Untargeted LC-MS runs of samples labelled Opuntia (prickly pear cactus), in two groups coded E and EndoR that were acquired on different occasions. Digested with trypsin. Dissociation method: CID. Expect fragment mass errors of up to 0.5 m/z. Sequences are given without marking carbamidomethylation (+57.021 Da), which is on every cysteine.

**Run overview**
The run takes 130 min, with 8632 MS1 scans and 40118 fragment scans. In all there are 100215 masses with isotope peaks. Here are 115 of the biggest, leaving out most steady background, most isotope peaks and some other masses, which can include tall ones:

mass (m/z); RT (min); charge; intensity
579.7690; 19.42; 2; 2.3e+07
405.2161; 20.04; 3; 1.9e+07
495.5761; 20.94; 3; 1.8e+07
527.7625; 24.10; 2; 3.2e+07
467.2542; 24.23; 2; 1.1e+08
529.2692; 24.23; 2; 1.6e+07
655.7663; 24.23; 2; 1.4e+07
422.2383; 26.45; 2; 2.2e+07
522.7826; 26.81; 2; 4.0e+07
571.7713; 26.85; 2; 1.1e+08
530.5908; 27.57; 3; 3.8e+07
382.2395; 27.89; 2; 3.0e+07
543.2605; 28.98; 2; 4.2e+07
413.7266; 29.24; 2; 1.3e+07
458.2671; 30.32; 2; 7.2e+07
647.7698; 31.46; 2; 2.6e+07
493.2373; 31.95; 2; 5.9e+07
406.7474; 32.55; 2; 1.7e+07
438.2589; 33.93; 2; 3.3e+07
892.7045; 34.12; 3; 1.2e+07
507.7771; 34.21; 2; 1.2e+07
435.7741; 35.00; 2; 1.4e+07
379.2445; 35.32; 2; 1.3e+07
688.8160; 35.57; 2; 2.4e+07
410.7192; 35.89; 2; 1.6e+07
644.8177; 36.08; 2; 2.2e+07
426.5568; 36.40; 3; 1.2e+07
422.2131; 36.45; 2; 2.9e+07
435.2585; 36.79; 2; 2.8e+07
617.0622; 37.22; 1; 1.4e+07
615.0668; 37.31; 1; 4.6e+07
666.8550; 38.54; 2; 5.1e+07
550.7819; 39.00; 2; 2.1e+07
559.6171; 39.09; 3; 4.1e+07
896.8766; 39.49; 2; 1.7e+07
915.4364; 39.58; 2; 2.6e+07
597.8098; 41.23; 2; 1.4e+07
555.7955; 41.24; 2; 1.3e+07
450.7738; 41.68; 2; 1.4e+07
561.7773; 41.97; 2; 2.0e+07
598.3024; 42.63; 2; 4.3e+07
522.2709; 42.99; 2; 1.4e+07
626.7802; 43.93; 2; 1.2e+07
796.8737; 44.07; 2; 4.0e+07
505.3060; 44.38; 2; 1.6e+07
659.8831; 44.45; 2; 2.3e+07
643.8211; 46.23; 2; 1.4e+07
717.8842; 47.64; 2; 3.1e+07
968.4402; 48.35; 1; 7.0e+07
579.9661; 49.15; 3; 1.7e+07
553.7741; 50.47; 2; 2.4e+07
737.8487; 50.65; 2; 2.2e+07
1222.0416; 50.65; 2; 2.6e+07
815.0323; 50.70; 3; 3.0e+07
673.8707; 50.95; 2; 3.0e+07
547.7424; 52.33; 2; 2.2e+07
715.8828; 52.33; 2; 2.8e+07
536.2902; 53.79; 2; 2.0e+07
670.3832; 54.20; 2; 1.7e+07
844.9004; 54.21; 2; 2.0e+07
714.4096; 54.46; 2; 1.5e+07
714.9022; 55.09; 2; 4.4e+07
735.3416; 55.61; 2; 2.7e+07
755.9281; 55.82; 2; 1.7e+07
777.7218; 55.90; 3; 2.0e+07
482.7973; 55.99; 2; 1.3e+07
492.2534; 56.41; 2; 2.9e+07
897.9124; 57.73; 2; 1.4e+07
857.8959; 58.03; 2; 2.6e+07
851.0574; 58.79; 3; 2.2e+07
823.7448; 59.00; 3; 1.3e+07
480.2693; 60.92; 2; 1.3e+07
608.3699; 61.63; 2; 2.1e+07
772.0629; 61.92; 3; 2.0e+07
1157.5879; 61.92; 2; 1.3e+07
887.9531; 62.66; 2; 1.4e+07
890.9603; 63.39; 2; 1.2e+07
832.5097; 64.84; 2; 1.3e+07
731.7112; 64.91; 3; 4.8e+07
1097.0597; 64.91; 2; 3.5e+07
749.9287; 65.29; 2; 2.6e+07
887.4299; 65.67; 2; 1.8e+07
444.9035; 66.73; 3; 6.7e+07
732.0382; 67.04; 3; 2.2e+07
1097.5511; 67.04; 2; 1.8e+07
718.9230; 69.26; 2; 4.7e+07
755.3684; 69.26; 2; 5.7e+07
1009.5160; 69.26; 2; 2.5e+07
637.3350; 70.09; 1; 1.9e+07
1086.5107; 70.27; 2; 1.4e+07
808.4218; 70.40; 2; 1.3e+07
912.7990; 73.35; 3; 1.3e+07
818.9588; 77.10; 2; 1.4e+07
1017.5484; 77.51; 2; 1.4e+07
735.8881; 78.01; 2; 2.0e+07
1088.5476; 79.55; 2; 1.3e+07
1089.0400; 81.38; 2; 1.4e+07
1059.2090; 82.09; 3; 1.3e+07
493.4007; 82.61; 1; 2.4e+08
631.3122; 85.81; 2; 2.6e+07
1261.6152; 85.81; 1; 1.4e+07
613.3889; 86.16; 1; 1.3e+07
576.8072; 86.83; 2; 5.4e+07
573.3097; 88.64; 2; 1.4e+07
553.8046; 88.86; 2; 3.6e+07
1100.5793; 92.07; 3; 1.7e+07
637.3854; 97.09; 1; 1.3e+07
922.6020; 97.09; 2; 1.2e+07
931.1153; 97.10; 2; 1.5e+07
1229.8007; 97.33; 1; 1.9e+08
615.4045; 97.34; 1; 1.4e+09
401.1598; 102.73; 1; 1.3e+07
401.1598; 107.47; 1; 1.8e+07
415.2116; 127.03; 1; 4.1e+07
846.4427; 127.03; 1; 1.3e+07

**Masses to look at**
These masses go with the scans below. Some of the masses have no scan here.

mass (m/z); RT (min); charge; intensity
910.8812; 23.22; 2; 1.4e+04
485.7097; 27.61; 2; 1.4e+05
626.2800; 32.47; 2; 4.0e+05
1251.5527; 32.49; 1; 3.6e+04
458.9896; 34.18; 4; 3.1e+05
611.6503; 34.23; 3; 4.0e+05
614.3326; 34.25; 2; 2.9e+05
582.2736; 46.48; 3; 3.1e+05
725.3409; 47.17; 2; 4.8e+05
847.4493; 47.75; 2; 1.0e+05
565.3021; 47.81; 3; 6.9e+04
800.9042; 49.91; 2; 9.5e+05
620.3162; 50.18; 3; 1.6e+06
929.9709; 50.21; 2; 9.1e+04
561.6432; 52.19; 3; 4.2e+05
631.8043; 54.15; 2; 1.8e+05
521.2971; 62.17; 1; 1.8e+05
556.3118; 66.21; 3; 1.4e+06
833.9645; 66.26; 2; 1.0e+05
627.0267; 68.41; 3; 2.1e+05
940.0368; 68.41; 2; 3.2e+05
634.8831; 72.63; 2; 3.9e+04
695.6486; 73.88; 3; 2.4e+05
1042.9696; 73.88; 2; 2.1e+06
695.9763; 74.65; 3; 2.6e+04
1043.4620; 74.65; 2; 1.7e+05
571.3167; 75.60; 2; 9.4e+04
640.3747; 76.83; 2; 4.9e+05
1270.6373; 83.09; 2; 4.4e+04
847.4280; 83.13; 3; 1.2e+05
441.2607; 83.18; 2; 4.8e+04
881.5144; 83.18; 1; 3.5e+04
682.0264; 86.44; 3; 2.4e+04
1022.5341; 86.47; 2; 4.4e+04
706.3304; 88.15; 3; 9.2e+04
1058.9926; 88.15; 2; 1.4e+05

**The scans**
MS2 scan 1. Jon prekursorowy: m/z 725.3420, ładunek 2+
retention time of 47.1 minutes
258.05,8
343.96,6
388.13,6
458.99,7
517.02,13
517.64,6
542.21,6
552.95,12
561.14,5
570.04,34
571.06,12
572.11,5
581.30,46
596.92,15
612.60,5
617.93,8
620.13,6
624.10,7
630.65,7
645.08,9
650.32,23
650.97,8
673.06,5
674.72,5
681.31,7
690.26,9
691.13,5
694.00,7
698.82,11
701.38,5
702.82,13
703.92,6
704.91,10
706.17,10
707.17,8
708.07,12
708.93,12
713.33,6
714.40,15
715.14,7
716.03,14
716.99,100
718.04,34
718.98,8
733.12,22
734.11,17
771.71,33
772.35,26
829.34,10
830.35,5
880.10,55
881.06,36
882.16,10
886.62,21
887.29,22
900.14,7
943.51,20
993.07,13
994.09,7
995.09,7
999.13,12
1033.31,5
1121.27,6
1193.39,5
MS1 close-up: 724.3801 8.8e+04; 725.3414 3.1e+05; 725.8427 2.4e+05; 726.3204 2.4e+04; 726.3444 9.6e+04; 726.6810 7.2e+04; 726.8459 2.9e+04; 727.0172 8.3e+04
Explained peaks:
716.99: y7
880.10: y8
881.06: y8 isotope
570.04: b5
718.04: y7 isotope
733.12: b6
552.95: b5-NH3
571.06: b5 isotope
715.14: b6-H2O
542.21: a5
620.13: y6
1121.27: y10
561.14: y10^2+
First choice: AWAQLYPDGDASR (99%)

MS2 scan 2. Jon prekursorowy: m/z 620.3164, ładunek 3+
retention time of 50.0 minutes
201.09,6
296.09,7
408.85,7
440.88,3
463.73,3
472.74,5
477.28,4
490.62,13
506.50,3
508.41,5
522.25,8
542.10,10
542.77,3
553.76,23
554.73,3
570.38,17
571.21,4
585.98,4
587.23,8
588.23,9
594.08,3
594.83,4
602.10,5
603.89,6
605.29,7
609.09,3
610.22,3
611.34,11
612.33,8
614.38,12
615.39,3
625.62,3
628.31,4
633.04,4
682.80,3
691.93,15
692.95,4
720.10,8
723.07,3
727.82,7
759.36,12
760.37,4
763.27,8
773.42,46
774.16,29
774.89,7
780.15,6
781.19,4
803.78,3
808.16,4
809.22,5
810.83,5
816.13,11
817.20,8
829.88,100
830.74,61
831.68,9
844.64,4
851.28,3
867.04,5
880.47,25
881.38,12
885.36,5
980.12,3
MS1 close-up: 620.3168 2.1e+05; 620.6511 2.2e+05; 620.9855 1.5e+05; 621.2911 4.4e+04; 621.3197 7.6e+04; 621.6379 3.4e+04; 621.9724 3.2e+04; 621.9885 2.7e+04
Explained peaks:
829.88: y14^2+
773.42: y13^2+
880.47: y15^2+
553.76: y14^3+
570.38: y10^2+
691.93: y12^2+
614.38: precursor-H2O^3+
816.13: y7
588.23: b5-NH3
522.25: b9^2+
720.10: b6
605.29: b5
296.09: b3-H2O
201.09: b2
472.74: b8^2+
477.28: b4
First choice: VTLYQDSHVPDNFVPK (99%)

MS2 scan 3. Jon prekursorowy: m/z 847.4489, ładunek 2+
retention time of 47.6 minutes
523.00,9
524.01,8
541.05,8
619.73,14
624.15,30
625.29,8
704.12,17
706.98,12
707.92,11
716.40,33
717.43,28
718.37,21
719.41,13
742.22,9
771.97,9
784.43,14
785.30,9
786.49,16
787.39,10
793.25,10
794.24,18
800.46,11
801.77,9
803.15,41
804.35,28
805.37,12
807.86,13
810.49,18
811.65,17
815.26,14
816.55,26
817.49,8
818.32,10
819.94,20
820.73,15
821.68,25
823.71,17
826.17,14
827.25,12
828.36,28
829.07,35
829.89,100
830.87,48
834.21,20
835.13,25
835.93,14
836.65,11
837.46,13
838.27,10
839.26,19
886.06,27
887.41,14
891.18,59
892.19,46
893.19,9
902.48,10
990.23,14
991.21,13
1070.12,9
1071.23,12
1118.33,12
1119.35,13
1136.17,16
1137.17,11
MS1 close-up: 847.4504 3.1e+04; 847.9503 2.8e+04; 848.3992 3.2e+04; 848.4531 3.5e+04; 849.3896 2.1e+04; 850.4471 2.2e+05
Explained peaks:
891.18: y8
803.15: b7
716.40: y13^2+
624.15: y5
834.21: y7
704.12: b6
1118.33: y10
523.00: y4
625.29: y5 isotope
First choice: VYQGQQVGPITFQTK (99%)

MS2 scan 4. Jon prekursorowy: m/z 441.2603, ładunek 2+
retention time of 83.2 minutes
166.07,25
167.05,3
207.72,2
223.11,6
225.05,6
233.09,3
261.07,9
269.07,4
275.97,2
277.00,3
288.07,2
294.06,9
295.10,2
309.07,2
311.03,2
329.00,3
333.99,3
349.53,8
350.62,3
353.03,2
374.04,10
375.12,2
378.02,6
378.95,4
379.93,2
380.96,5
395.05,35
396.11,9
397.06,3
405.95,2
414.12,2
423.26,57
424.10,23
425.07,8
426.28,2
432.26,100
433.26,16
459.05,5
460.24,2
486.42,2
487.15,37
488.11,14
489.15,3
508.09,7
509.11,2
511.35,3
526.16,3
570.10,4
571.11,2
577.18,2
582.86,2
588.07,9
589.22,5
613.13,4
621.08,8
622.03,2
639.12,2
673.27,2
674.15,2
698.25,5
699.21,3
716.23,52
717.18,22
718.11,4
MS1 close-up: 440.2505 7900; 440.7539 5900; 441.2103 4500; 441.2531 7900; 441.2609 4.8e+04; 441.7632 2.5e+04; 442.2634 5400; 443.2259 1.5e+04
Explained peaks:
432.26: precursor-H2O^2+
716.23: b6
487.15: b4
395.05: y3
166.07: y1
717.18: b6 isotope
488.11: b4 isotope
374.04: b3
588.07: b5
294.06: y2
396.11: y3 isotope
261.07: b2
621.08: y5
508.09: y4
378.02: y3-NH3
698.25: b6-H2O
570.10: b5-H2O
233.09: a2
277.00: y2-NH3
375.12: b3 isotope
622.03: y5 isotope
509.11: y4 isotope
First choice: IFILTQF (95%)

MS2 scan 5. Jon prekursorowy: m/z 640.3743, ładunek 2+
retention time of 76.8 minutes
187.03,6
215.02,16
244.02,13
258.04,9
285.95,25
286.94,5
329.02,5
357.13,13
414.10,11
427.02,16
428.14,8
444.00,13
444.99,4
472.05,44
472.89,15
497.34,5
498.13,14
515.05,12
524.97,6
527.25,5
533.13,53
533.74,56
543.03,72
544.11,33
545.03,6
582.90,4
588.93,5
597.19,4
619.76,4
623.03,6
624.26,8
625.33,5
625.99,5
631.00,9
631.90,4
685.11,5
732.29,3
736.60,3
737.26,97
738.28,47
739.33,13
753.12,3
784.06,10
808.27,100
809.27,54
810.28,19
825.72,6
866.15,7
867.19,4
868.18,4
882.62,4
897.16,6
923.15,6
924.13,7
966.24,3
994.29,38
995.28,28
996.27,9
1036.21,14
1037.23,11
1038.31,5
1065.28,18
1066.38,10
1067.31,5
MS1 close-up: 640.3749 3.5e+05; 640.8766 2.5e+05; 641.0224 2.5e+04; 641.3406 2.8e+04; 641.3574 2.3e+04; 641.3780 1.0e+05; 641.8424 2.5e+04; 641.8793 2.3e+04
Explained peaks:
808.27: y8
737.26: y7
543.03: b5
533.74: y10^2+
809.27: y8 isotope
738.28: y7 isotope
472.05: b4
994.29: y9
544.11: b5 isotope
995.28: y9 isotope
285.95: b3
1065.28: y10
215.02: b2
472.89: b4 isotope
498.13: y9^2+
1036.21: b10
357.13: y3
444.00: a4
244.02: y2
515.05: a5
1037.23: b10 isotope
414.10: y4
1066.38: y10 isotope
631.00: precursor-H2O^2+
258.04: a3
866.15: b8
187.03: a2
524.97: b5-H2O
923.15: b9
527.25: y5
582.90: y11^2+
867.19: b8 isotope
753.12: b7
First choice: DVAWAPILGLPK (99%)

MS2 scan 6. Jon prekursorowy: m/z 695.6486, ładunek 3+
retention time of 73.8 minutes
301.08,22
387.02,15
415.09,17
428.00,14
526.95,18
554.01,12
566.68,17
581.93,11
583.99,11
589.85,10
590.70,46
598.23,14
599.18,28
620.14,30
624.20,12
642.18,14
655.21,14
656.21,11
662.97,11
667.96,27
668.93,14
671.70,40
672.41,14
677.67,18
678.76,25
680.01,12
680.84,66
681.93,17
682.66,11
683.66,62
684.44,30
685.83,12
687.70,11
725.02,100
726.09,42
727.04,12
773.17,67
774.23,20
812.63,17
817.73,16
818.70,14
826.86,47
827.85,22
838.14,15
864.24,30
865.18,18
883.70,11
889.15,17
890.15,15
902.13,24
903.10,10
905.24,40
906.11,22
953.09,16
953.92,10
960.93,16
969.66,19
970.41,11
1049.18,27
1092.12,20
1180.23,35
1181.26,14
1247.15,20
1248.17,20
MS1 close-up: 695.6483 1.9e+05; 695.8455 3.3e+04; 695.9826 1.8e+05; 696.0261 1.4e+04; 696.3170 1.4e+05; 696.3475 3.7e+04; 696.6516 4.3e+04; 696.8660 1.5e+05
Explained peaks:
725.02: y6
680.84: b12^2+
826.86: y14^2+
726.09: y6 isotope
905.24: b16^2+ or y16^2+
671.70: b12-H2O^2+
667.96: y5
1247.15: b11
889.15: b8
566.68: b10^2+
953.09: y8
838.14: y7
668.93: y5 isotope
655.21: y11^2+
624.20: b11^2+
554.01: y4
662.97: b6
953.92: y8 isotope
First choice: EFGVDDLLNEDLGNDYEK (99%)

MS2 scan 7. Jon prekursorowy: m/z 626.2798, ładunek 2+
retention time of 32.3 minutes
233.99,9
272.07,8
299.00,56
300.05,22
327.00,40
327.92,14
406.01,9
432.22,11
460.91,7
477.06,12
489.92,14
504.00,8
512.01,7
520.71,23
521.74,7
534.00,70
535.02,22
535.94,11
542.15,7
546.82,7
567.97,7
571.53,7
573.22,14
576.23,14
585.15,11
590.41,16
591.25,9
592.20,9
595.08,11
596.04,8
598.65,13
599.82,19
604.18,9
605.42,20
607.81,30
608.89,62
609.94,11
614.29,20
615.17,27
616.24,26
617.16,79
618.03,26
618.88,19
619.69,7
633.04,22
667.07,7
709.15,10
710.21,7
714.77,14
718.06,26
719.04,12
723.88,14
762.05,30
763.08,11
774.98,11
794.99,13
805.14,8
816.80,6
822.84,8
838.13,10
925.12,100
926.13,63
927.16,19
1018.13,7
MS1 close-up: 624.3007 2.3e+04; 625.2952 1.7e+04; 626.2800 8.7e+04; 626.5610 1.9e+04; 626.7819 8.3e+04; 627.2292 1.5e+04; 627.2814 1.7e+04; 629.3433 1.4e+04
Explained peaks:
925.12: y9
617.16: precursor-H2O^2+
534.00: y6
926.13: y9 isotope
299.00: a2
327.00: b2
762.05: y8
718.06: b5
535.02: y6 isotope
633.04: y7
489.92: b3
719.04: b5 isotope
477.06: y5
774.98: b6
763.08: y8 isotope
233.99: y2
406.01: y4
1018.13: b9
First choice: YYYEVGAGDSK (99%)

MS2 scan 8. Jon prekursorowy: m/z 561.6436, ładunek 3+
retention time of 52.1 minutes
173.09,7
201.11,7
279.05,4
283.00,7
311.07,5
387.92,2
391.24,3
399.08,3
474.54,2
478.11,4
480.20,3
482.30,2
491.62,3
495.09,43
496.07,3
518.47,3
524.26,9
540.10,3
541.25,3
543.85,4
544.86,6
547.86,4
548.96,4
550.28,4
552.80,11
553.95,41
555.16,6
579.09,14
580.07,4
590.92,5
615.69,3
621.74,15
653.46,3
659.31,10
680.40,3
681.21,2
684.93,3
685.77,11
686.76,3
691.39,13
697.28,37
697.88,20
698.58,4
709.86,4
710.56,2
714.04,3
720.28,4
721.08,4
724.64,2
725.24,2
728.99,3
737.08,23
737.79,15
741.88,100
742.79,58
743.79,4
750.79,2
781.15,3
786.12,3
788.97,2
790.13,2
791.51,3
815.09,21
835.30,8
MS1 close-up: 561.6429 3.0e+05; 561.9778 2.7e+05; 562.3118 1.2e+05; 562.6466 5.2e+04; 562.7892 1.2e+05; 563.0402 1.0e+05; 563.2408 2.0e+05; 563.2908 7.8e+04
Explained peaks:
741.88: y13^2+
495.09: y13^3+ or b9^2+
579.09: y5
552.80: b10^2+
685.77: y12^2+
659.31: b6-NH3
173.09: a2
201.11: b2
580.07: y5 isotope
547.86: y10^2+
391.24: y7^2+
480.20: y4
First choice: TVIM[Oxidation]QSIISDVVHPK (99%)

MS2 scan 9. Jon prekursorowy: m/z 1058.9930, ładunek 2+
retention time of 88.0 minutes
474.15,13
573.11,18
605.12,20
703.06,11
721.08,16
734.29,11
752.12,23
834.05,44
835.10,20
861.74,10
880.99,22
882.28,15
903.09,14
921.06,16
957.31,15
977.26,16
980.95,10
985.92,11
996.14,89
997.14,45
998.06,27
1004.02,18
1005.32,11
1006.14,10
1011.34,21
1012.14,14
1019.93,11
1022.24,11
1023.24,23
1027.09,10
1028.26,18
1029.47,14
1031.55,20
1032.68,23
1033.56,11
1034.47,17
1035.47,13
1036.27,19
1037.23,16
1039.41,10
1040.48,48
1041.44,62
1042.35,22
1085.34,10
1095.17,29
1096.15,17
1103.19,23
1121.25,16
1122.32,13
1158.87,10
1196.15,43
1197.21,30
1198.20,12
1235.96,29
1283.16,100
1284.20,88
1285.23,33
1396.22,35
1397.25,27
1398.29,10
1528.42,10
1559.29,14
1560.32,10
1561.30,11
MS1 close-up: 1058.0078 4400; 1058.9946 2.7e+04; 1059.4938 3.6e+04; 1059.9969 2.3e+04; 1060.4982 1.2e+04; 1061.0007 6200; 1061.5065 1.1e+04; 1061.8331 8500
Explained peaks:
1283.16: y11
996.14: y8
1284.20: y11 isotope
997.14: y8 isotope
834.05: b7
1196.15: y10
1396.22: y12
1197.21: y10 isotope
1095.17: y9
1397.25: y12 isotope
1103.19: b10-H2O
752.12: y6
880.99: y7
835.10: b7 isotope
605.12: y5
1004.02: b9-H2O
1096.15: y9 isotope
921.06: b8
721.08: b6
1121.25: b10
903.09: b8-H2O
1559.29: y13
1122.32: b10 isotope
474.15: y4
703.06: b6-H2O
1022.24: b9
1560.32: y13 isotope
First choice: LEGEEYLSTVDEFMEAVR (99%)

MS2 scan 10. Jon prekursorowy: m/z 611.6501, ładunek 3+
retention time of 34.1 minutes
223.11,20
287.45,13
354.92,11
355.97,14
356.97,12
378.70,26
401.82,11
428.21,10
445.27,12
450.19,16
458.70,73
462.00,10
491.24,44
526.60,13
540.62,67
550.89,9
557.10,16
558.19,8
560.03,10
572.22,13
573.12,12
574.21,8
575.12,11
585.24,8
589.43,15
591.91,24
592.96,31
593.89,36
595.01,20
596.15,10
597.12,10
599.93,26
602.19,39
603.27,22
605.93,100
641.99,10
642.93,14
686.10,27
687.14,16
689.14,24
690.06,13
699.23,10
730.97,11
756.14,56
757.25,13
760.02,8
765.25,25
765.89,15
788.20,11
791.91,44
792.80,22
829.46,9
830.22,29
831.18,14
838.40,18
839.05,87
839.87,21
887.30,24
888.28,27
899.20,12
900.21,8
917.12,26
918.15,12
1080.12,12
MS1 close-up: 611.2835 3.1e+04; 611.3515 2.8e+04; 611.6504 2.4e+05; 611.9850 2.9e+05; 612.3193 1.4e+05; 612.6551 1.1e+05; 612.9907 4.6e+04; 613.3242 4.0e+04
Explained peaks:
605.93: precursor-H2O^3+
839.05: y14^2+
458.70: y7^2+
830.22: b14^2+ or y14-H2O^2+
765.25: y13^2+
445.27: y3
401.82: y6^2+
428.21: y3-NH3
First choice: RFASINVENVEENRR (99%)

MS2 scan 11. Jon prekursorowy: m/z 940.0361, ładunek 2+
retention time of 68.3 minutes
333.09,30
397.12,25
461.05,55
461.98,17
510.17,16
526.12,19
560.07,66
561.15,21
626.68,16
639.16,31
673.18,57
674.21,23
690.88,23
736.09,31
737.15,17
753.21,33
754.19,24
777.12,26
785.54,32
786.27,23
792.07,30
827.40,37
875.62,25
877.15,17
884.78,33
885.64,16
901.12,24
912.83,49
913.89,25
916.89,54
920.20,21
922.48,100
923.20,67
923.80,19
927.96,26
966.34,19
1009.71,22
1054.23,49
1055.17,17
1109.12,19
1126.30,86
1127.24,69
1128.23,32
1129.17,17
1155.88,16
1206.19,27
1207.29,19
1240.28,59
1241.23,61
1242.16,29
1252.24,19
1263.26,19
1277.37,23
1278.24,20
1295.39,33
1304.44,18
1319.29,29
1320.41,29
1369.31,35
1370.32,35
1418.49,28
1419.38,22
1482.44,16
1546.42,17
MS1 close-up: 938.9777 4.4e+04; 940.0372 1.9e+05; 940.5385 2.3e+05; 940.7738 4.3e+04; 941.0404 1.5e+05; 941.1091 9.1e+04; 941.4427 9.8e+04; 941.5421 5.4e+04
Explained peaks:
1126.30: y10
1127.24: y10 isotope
560.07: y5
1240.28: y11
673.18: y6
461.05: y4
1369.31: y12
1370.32: y12 isotope
753.21: b7
639.16: b6
736.09: b7-NH3
333.09: y3
1418.49: b13
777.12: y14^2+
397.12: b4
901.12: y8
786.27: y7
674.21: y6 isotope
1419.38: b13 isotope
561.15: y5 isotope
461.98: y4 isotope
737.15: b7-NH3 isotope
510.17: b5
1482.44: y13
First choice: IIVAIENPQDIIVQSAR (99%)

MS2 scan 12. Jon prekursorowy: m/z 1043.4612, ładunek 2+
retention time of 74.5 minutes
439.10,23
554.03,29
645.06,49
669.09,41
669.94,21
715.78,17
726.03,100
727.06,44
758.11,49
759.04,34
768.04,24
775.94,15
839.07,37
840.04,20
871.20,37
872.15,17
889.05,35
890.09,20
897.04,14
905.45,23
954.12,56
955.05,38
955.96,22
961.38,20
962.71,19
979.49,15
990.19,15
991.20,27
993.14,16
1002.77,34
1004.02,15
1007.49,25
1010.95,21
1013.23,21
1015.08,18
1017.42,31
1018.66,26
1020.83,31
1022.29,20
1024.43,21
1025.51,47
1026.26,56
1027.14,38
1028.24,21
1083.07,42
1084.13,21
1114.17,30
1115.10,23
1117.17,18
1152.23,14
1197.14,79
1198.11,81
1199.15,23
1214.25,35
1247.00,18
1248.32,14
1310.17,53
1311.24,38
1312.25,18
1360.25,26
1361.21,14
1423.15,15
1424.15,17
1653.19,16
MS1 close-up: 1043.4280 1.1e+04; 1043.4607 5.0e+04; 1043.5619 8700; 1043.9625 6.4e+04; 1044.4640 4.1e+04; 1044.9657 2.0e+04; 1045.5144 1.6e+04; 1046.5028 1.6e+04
Explained peaks:
726.03: y6
1197.14: y10
954.12: y8
1310.17: y11
645.06: b6-H2O
758.11: b7-H2O
727.06: y6 isotope
1083.07: y9
669.09: y5
1311.24: y11 isotope
955.05: y8 isotope
871.20: b8-H2O
839.07: y7
889.05: b8
1114.17: b10-H2O
554.03: y4
1360.25: b12
439.10: y3
1115.10: b10-H2O isotope
905.45: y16^2+
669.94: y5 isotope
1084.13: y9 isotope
890.09: b8 isotope
840.04: y7 isotope
872.15: b8-H2O isotope
775.94: b7
1361.21: b12 isotope
First choice: EFGVDDLLNEDLGN[Deamidated]DYEK (95%)

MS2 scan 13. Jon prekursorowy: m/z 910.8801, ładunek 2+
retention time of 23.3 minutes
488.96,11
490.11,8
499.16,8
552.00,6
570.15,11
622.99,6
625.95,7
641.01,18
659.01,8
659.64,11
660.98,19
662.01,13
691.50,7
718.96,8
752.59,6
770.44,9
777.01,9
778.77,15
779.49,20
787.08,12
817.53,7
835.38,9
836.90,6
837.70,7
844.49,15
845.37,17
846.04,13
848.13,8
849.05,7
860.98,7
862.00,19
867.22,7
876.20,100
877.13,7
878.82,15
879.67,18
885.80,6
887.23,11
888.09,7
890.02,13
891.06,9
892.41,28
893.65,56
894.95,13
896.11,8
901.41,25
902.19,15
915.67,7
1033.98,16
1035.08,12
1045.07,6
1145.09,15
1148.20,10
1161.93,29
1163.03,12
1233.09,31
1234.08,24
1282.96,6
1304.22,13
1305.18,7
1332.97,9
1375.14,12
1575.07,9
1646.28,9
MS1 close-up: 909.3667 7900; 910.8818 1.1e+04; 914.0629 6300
Explained peaks:
1233.09: y11
1234.08: y11 isotope
660.98: y6
641.01: b8-H2O
1033.98: y9
1145.09: y10-NH3
1304.22: y12
787.08: b9
1035.08: y9 isotope
1375.14: y13
488.96: y4
570.15: b7-H2O
1646.28: b17
659.01: b8
499.16: b6-H2O
867.22: y17^2+
1305.18: y12 isotope
1045.07: b11
752.59: y14^2+
First choice: SGTAEAAAQEEDGDENAR (99%)

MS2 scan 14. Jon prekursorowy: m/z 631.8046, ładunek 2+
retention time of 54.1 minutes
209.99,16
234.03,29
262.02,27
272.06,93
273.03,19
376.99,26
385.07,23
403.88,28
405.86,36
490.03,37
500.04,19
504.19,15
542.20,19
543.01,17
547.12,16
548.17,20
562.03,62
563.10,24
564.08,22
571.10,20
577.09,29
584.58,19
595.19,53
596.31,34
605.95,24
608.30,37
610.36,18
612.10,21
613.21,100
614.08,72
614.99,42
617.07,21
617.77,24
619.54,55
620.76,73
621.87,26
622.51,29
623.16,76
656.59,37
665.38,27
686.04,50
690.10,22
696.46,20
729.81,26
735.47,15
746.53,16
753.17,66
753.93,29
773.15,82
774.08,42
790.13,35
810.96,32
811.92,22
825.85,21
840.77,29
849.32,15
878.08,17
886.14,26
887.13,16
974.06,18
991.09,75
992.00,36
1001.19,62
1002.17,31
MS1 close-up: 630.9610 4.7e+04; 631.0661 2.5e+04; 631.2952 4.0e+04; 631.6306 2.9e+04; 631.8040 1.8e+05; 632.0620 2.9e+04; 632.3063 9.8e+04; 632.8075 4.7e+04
Explained peaks:
272.06: y2
773.15: y7
991.09: b9
1001.19: y9
686.04: y6
774.08: y7 isotope
490.03: b4
992.00: b9 isotope
1002.17: y9 isotope
234.03: a2
577.09: b5
622.51: precursor-H2O^2+
262.02: b2
376.99: b3
886.14: y8
385.07: y3
571.10: y5
500.04: y4
878.08: b8
887.13: y8 isotope
First choice: NFDLSDADIPR (99%)

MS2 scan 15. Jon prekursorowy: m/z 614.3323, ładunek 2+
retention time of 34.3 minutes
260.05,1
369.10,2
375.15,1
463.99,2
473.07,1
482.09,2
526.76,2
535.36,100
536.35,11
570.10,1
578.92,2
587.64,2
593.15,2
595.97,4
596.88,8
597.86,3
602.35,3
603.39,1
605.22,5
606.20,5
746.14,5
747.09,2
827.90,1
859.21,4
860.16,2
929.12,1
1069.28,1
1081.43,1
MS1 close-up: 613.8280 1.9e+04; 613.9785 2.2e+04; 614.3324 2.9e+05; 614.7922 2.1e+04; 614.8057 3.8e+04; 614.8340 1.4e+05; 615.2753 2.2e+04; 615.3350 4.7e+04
Explained peaks:
535.36: y9^2+
605.22: precursor-H2O^2+
746.14: y6
859.21: y7
482.09: b5
860.16: y7 isotope
747.09: y6 isotope
260.05: y2
1081.43: b10
First choice: SAPIIENQDLK (95%)

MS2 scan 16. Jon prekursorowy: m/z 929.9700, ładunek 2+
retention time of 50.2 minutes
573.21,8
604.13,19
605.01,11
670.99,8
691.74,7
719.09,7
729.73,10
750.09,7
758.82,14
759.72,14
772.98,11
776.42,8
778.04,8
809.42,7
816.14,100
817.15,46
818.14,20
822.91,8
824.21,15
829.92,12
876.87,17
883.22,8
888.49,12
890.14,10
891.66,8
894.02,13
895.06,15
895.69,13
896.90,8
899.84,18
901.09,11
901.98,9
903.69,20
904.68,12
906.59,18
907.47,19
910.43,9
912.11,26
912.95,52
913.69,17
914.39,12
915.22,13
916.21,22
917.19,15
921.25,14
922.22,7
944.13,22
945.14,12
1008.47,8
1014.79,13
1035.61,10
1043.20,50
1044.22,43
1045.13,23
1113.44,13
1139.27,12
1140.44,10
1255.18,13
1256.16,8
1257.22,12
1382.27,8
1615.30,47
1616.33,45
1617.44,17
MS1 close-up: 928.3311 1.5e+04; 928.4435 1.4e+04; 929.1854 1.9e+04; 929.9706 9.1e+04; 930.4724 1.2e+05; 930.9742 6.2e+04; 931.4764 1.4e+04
Same neutral mass as scan 2, at another charge and at about the same time. The peaks in common include that scan's y7, y12^2+ and y14^2+.
Explained peaks:
816.14: y7
1043.20: b9
1615.30: b14
817.15: y7 isotope
1616.33: b14 isotope
944.13: b8
604.13: y5
758.82: b13^2+
915.22: y8
1255.18: b11
945.14: b8 isotope
1139.27: y10
829.92: y14^2+
1256.16: b11 isotope
1382.27: y12
691.74: y12^2+
719.09: y6
First choice: VTLYQDSHVPDNFVPK (99%)

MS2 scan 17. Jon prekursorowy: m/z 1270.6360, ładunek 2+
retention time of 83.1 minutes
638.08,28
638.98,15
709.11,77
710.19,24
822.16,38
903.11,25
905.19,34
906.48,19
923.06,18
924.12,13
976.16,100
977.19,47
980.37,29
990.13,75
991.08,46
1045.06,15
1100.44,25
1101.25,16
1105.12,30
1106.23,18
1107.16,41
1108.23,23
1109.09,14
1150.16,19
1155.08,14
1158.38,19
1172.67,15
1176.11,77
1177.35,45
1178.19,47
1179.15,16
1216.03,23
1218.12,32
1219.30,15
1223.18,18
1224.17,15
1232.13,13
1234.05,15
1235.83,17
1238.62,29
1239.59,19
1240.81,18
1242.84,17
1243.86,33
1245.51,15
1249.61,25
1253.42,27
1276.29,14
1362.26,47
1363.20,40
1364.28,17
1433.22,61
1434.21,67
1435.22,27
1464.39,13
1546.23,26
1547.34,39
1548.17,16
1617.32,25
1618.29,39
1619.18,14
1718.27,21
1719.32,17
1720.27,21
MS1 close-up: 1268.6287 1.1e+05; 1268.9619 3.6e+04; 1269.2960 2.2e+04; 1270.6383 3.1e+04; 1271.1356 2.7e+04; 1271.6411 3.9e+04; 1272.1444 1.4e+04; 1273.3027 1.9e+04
Explained peaks:
976.16: b10-H2O
1176.11: y10
709.11: b7
990.13: y8
1434.21: y13 isotope
1433.22: y13
1178.19: b12
1362.26: y12
977.19: b10-H2O isotope
991.08: y8 isotope
1107.16: b11
1363.20: y12 isotope
822.16: b8
905.19: b9-H2O
1105.12: y9
980.37: y19^2+
638.08: b6
1617.32: y15
903.11: y7
710.19: b7 isotope
1108.23: b11 isotope
1158.38: y22^2+
1106.23: y9 isotope
923.06: b9
1179.15: b12 isotope
638.98: b6 isotope
924.12: b9 isotope
First choice: [Gln->pyro-Glu]-QLVQEGALTALASVADSSQEHFQK (99%)

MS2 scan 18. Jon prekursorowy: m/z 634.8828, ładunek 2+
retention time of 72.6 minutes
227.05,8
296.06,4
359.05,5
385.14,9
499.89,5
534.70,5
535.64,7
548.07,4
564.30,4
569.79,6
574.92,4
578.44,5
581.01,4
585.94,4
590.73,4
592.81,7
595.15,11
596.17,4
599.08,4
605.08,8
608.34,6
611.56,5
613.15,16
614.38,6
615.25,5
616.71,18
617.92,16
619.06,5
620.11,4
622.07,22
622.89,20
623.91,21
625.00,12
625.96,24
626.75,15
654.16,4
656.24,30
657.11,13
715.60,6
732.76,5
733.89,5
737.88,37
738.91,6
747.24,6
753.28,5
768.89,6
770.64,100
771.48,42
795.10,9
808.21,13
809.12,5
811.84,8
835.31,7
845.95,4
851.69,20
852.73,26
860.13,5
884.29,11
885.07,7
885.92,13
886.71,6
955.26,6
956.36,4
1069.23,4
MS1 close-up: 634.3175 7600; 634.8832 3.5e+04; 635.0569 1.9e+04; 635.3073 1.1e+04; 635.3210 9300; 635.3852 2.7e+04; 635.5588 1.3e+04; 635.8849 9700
Explained peaks:
656.24: y6
625.96: precursor-H2O^2+
613.15: b6
657.11: y6 isotope
884.29: y8
595.15: b6-H2O
385.14: b4
534.70: y10^2+
359.05: y3
596.17: b6-H2O isotope
296.06: b3-H2O
First choice: VTIADLPSILAR (90%)

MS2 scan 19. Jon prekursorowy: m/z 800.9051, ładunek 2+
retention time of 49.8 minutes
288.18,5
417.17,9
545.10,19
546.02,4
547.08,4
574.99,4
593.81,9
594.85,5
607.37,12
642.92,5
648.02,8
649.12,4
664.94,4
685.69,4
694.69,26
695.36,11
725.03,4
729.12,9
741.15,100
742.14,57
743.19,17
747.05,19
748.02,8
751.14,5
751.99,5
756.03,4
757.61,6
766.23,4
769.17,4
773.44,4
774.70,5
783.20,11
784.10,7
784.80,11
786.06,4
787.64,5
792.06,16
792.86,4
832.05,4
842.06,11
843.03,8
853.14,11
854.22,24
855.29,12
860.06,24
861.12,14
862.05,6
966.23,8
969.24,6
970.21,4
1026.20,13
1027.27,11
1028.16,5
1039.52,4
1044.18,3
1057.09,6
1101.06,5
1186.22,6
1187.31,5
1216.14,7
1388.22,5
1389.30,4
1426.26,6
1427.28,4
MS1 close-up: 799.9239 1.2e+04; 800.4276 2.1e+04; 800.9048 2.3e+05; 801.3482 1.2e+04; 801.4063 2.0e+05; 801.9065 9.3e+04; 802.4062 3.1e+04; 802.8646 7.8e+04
Explained peaks:
741.15: y6
742.14: y6 isotope
694.69: y12^2+
860.06: b8
854.22: y7
545.10: y4
747.05: b7
861.12: b8 isotope
1026.20: y9
855.29: y7 isotope
842.06: b8-H2O
729.12: b7-H2O
593.81: y10^2+
417.17: y3
748.02: b7 isotope
843.03: b8-H2O isotope
969.24: y8
1426.26: b13
1186.22: y10
751.14: y13^2+
1187.31: y10 isotope
1427.28: b13 isotope
546.02: y4 isotope
574.99: b5
970.21: y8 isotope
First choice: VLSDCGDLPVQEIR (99%)

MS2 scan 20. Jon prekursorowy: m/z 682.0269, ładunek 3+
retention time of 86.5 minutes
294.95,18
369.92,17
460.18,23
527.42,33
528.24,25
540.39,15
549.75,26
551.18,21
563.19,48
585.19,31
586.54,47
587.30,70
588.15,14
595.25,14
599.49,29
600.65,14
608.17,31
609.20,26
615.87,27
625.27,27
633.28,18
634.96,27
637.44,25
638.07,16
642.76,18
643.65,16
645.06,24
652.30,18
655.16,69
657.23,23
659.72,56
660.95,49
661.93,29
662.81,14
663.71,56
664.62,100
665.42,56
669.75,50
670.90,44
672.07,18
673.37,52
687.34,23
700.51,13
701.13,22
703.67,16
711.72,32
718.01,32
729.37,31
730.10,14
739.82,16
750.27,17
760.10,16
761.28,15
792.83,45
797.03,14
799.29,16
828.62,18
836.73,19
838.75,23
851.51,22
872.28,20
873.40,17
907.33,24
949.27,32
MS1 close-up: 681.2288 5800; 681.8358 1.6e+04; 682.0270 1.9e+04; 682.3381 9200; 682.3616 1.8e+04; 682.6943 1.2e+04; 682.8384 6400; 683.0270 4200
Explained peaks:
663.71: y13^2+
792.83: b15^2+
729.37: y14^2+
460.18: y4
551.18: b10^2+
836.73: b16^2+
First choice: DDIDQMPATNASVLISILK (90%)

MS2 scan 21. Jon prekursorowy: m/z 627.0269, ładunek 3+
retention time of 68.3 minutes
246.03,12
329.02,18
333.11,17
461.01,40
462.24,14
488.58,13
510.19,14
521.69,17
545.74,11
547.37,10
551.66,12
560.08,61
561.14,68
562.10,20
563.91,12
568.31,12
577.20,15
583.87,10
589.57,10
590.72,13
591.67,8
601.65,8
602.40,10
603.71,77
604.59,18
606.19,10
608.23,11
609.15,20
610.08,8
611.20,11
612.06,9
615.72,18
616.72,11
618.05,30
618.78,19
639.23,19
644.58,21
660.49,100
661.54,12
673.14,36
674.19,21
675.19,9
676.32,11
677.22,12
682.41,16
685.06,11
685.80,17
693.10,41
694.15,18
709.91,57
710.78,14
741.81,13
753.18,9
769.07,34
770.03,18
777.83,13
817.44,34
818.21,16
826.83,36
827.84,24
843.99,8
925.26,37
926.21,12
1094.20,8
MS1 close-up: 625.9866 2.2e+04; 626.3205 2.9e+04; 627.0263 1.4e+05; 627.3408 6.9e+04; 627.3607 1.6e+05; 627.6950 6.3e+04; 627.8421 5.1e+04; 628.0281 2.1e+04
The same neutral mass as scan 11, at another charge and at about the same time. Recurring here: scan 11's b5, b6, b7, y3, y4, y5 and y6.
Explained peaks:
660.49: b12^2+
603.71: b11^2+
560.08: y5
709.91: b13^2+
461.01: y4
673.14: y6
826.83: y15^2+
817.44: b15^2+
674.19: y6 isotope
639.23: b6
333.11: y3
510.19: b5
741.81: y13^2+
563.91: y10^2+
246.03: y2
685.06: y12^2+
547.37: b10^2+
753.18: b7
843.99: b16-H2O^2+
First choice: IIVAIENPQDIIVQSAR (99%)

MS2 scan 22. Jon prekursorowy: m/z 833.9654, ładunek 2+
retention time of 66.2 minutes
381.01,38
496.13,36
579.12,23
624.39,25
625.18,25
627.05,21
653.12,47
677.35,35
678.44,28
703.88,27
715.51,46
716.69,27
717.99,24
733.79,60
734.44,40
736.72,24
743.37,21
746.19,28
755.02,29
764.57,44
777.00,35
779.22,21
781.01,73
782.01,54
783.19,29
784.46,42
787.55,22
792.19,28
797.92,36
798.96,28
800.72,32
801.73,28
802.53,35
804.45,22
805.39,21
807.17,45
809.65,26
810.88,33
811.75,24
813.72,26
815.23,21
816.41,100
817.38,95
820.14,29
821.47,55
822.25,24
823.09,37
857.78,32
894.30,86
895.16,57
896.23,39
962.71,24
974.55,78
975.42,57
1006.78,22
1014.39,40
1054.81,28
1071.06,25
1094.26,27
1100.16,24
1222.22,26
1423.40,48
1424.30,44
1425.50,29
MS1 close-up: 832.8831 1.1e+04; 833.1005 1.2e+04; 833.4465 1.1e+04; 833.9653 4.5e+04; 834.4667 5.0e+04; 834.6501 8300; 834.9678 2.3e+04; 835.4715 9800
Compared with scan 8, the neutral mass is about 15.99 Da lighter. The peaks in common include scan 8's y5. Shifted by that mass, divided by the ion's charge: that scan's y12^2+ to 677.35, y13^2+ to 733.79.
Explained peaks:
894.30: y8
781.01: y7
733.79: y13^2+
895.16: y8 isotope
1423.40: b13
1424.30: b13 isotope
381.01: y3
677.35: y12^2+
1094.26: y10
1222.22: y11
579.12: y5
First choice: TVIMQSIISDVVHPK (99%)

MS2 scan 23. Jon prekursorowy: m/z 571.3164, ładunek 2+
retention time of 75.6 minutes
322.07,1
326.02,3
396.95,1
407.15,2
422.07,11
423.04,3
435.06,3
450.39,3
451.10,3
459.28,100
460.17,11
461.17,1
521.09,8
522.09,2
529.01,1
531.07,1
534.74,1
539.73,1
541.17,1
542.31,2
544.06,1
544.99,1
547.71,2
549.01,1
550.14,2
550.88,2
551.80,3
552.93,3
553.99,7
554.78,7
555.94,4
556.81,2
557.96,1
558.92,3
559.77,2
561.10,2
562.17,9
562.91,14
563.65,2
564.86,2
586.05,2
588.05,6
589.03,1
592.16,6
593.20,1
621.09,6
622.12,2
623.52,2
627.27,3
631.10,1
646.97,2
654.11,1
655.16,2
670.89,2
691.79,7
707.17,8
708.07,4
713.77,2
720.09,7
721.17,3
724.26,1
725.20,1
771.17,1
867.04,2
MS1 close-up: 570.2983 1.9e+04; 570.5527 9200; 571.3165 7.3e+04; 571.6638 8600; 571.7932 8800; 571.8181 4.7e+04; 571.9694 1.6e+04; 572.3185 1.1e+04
Explained peaks:
459.28: y8^2+
562.91: precursor-NH3^2+
422.07: y3
562.17: precursor-H2O^2+
521.09: y4
707.17: y6
621.09: b6
592.16: y5
708.07: y6 isotope
435.06: b4
423.04: y3 isotope
622.12: b6 isotope
550.14: b5
407.15: a4
593.20: y5 isotope
First choice: [Gln->pyro-Glu]-QIPIDAVFQK (99%)

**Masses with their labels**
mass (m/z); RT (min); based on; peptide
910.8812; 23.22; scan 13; SGTAEAAAQEEDGDENAR
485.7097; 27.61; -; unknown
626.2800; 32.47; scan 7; YYYEVGAGDSK
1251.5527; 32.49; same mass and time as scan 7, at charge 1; YYYEVGAGDSK
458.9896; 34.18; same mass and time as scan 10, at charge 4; RFASINVENVEENRR
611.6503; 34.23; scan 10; RFASINVENVEENRR
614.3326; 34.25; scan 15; SAPIIENQDLK
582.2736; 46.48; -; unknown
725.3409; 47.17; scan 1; AWAQLYPDGDASR
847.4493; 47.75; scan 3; VYQGQQVGPITFQTK
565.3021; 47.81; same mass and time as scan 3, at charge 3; VYQGQQVGPITFQTK
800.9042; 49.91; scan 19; VLSDCGDLPVQEIR
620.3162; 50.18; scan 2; VTLYQDSHVPDNFVPK
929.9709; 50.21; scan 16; VTLYQDSHVPDNFVPK
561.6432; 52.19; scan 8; TVIM[Oxidation]QSIISDVVHPK
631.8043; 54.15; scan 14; NFDLSDADIPR
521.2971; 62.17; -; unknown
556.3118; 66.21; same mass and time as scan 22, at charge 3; TVIMQSIISDVVHPK
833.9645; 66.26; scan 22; TVIMQSIISDVVHPK
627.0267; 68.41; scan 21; IIVAIENPQDIIVQSAR
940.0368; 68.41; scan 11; IIVAIENPQDIIVQSAR
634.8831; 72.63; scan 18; VTIADLPSILAR
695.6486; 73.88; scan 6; EFGVDDLLNEDLGNDYEK
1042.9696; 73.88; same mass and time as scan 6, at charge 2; EFGVDDLLNEDLGNDYEK
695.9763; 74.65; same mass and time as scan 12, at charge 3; EFGVDDLLNEDLGN[Deamidated]DYEK
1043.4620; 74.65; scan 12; EFGVDDLLNEDLGN[Deamidated]DYEK
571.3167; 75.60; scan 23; [Gln->pyro-Glu]-QIPIDAVFQK
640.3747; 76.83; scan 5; DVAWAPILGLPK
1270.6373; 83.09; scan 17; [Gln->pyro-Glu]-QLVQEGALTALASVADSSQEHFQK
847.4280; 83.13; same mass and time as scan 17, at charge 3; [Gln->pyro-Glu]-QLVQEGALTALASVADSSQEHFQK
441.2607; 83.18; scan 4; IFILTQF
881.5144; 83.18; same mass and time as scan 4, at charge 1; IFILTQF
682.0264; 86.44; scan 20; DDIDQMPATNASVLISILK
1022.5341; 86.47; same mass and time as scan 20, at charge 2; DDIDQMPATNASVLISILK
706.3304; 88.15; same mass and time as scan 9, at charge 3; LEGEEYLSTVDEFMEAVR
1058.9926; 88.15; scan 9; LEGEEYLSTVDEFMEAVR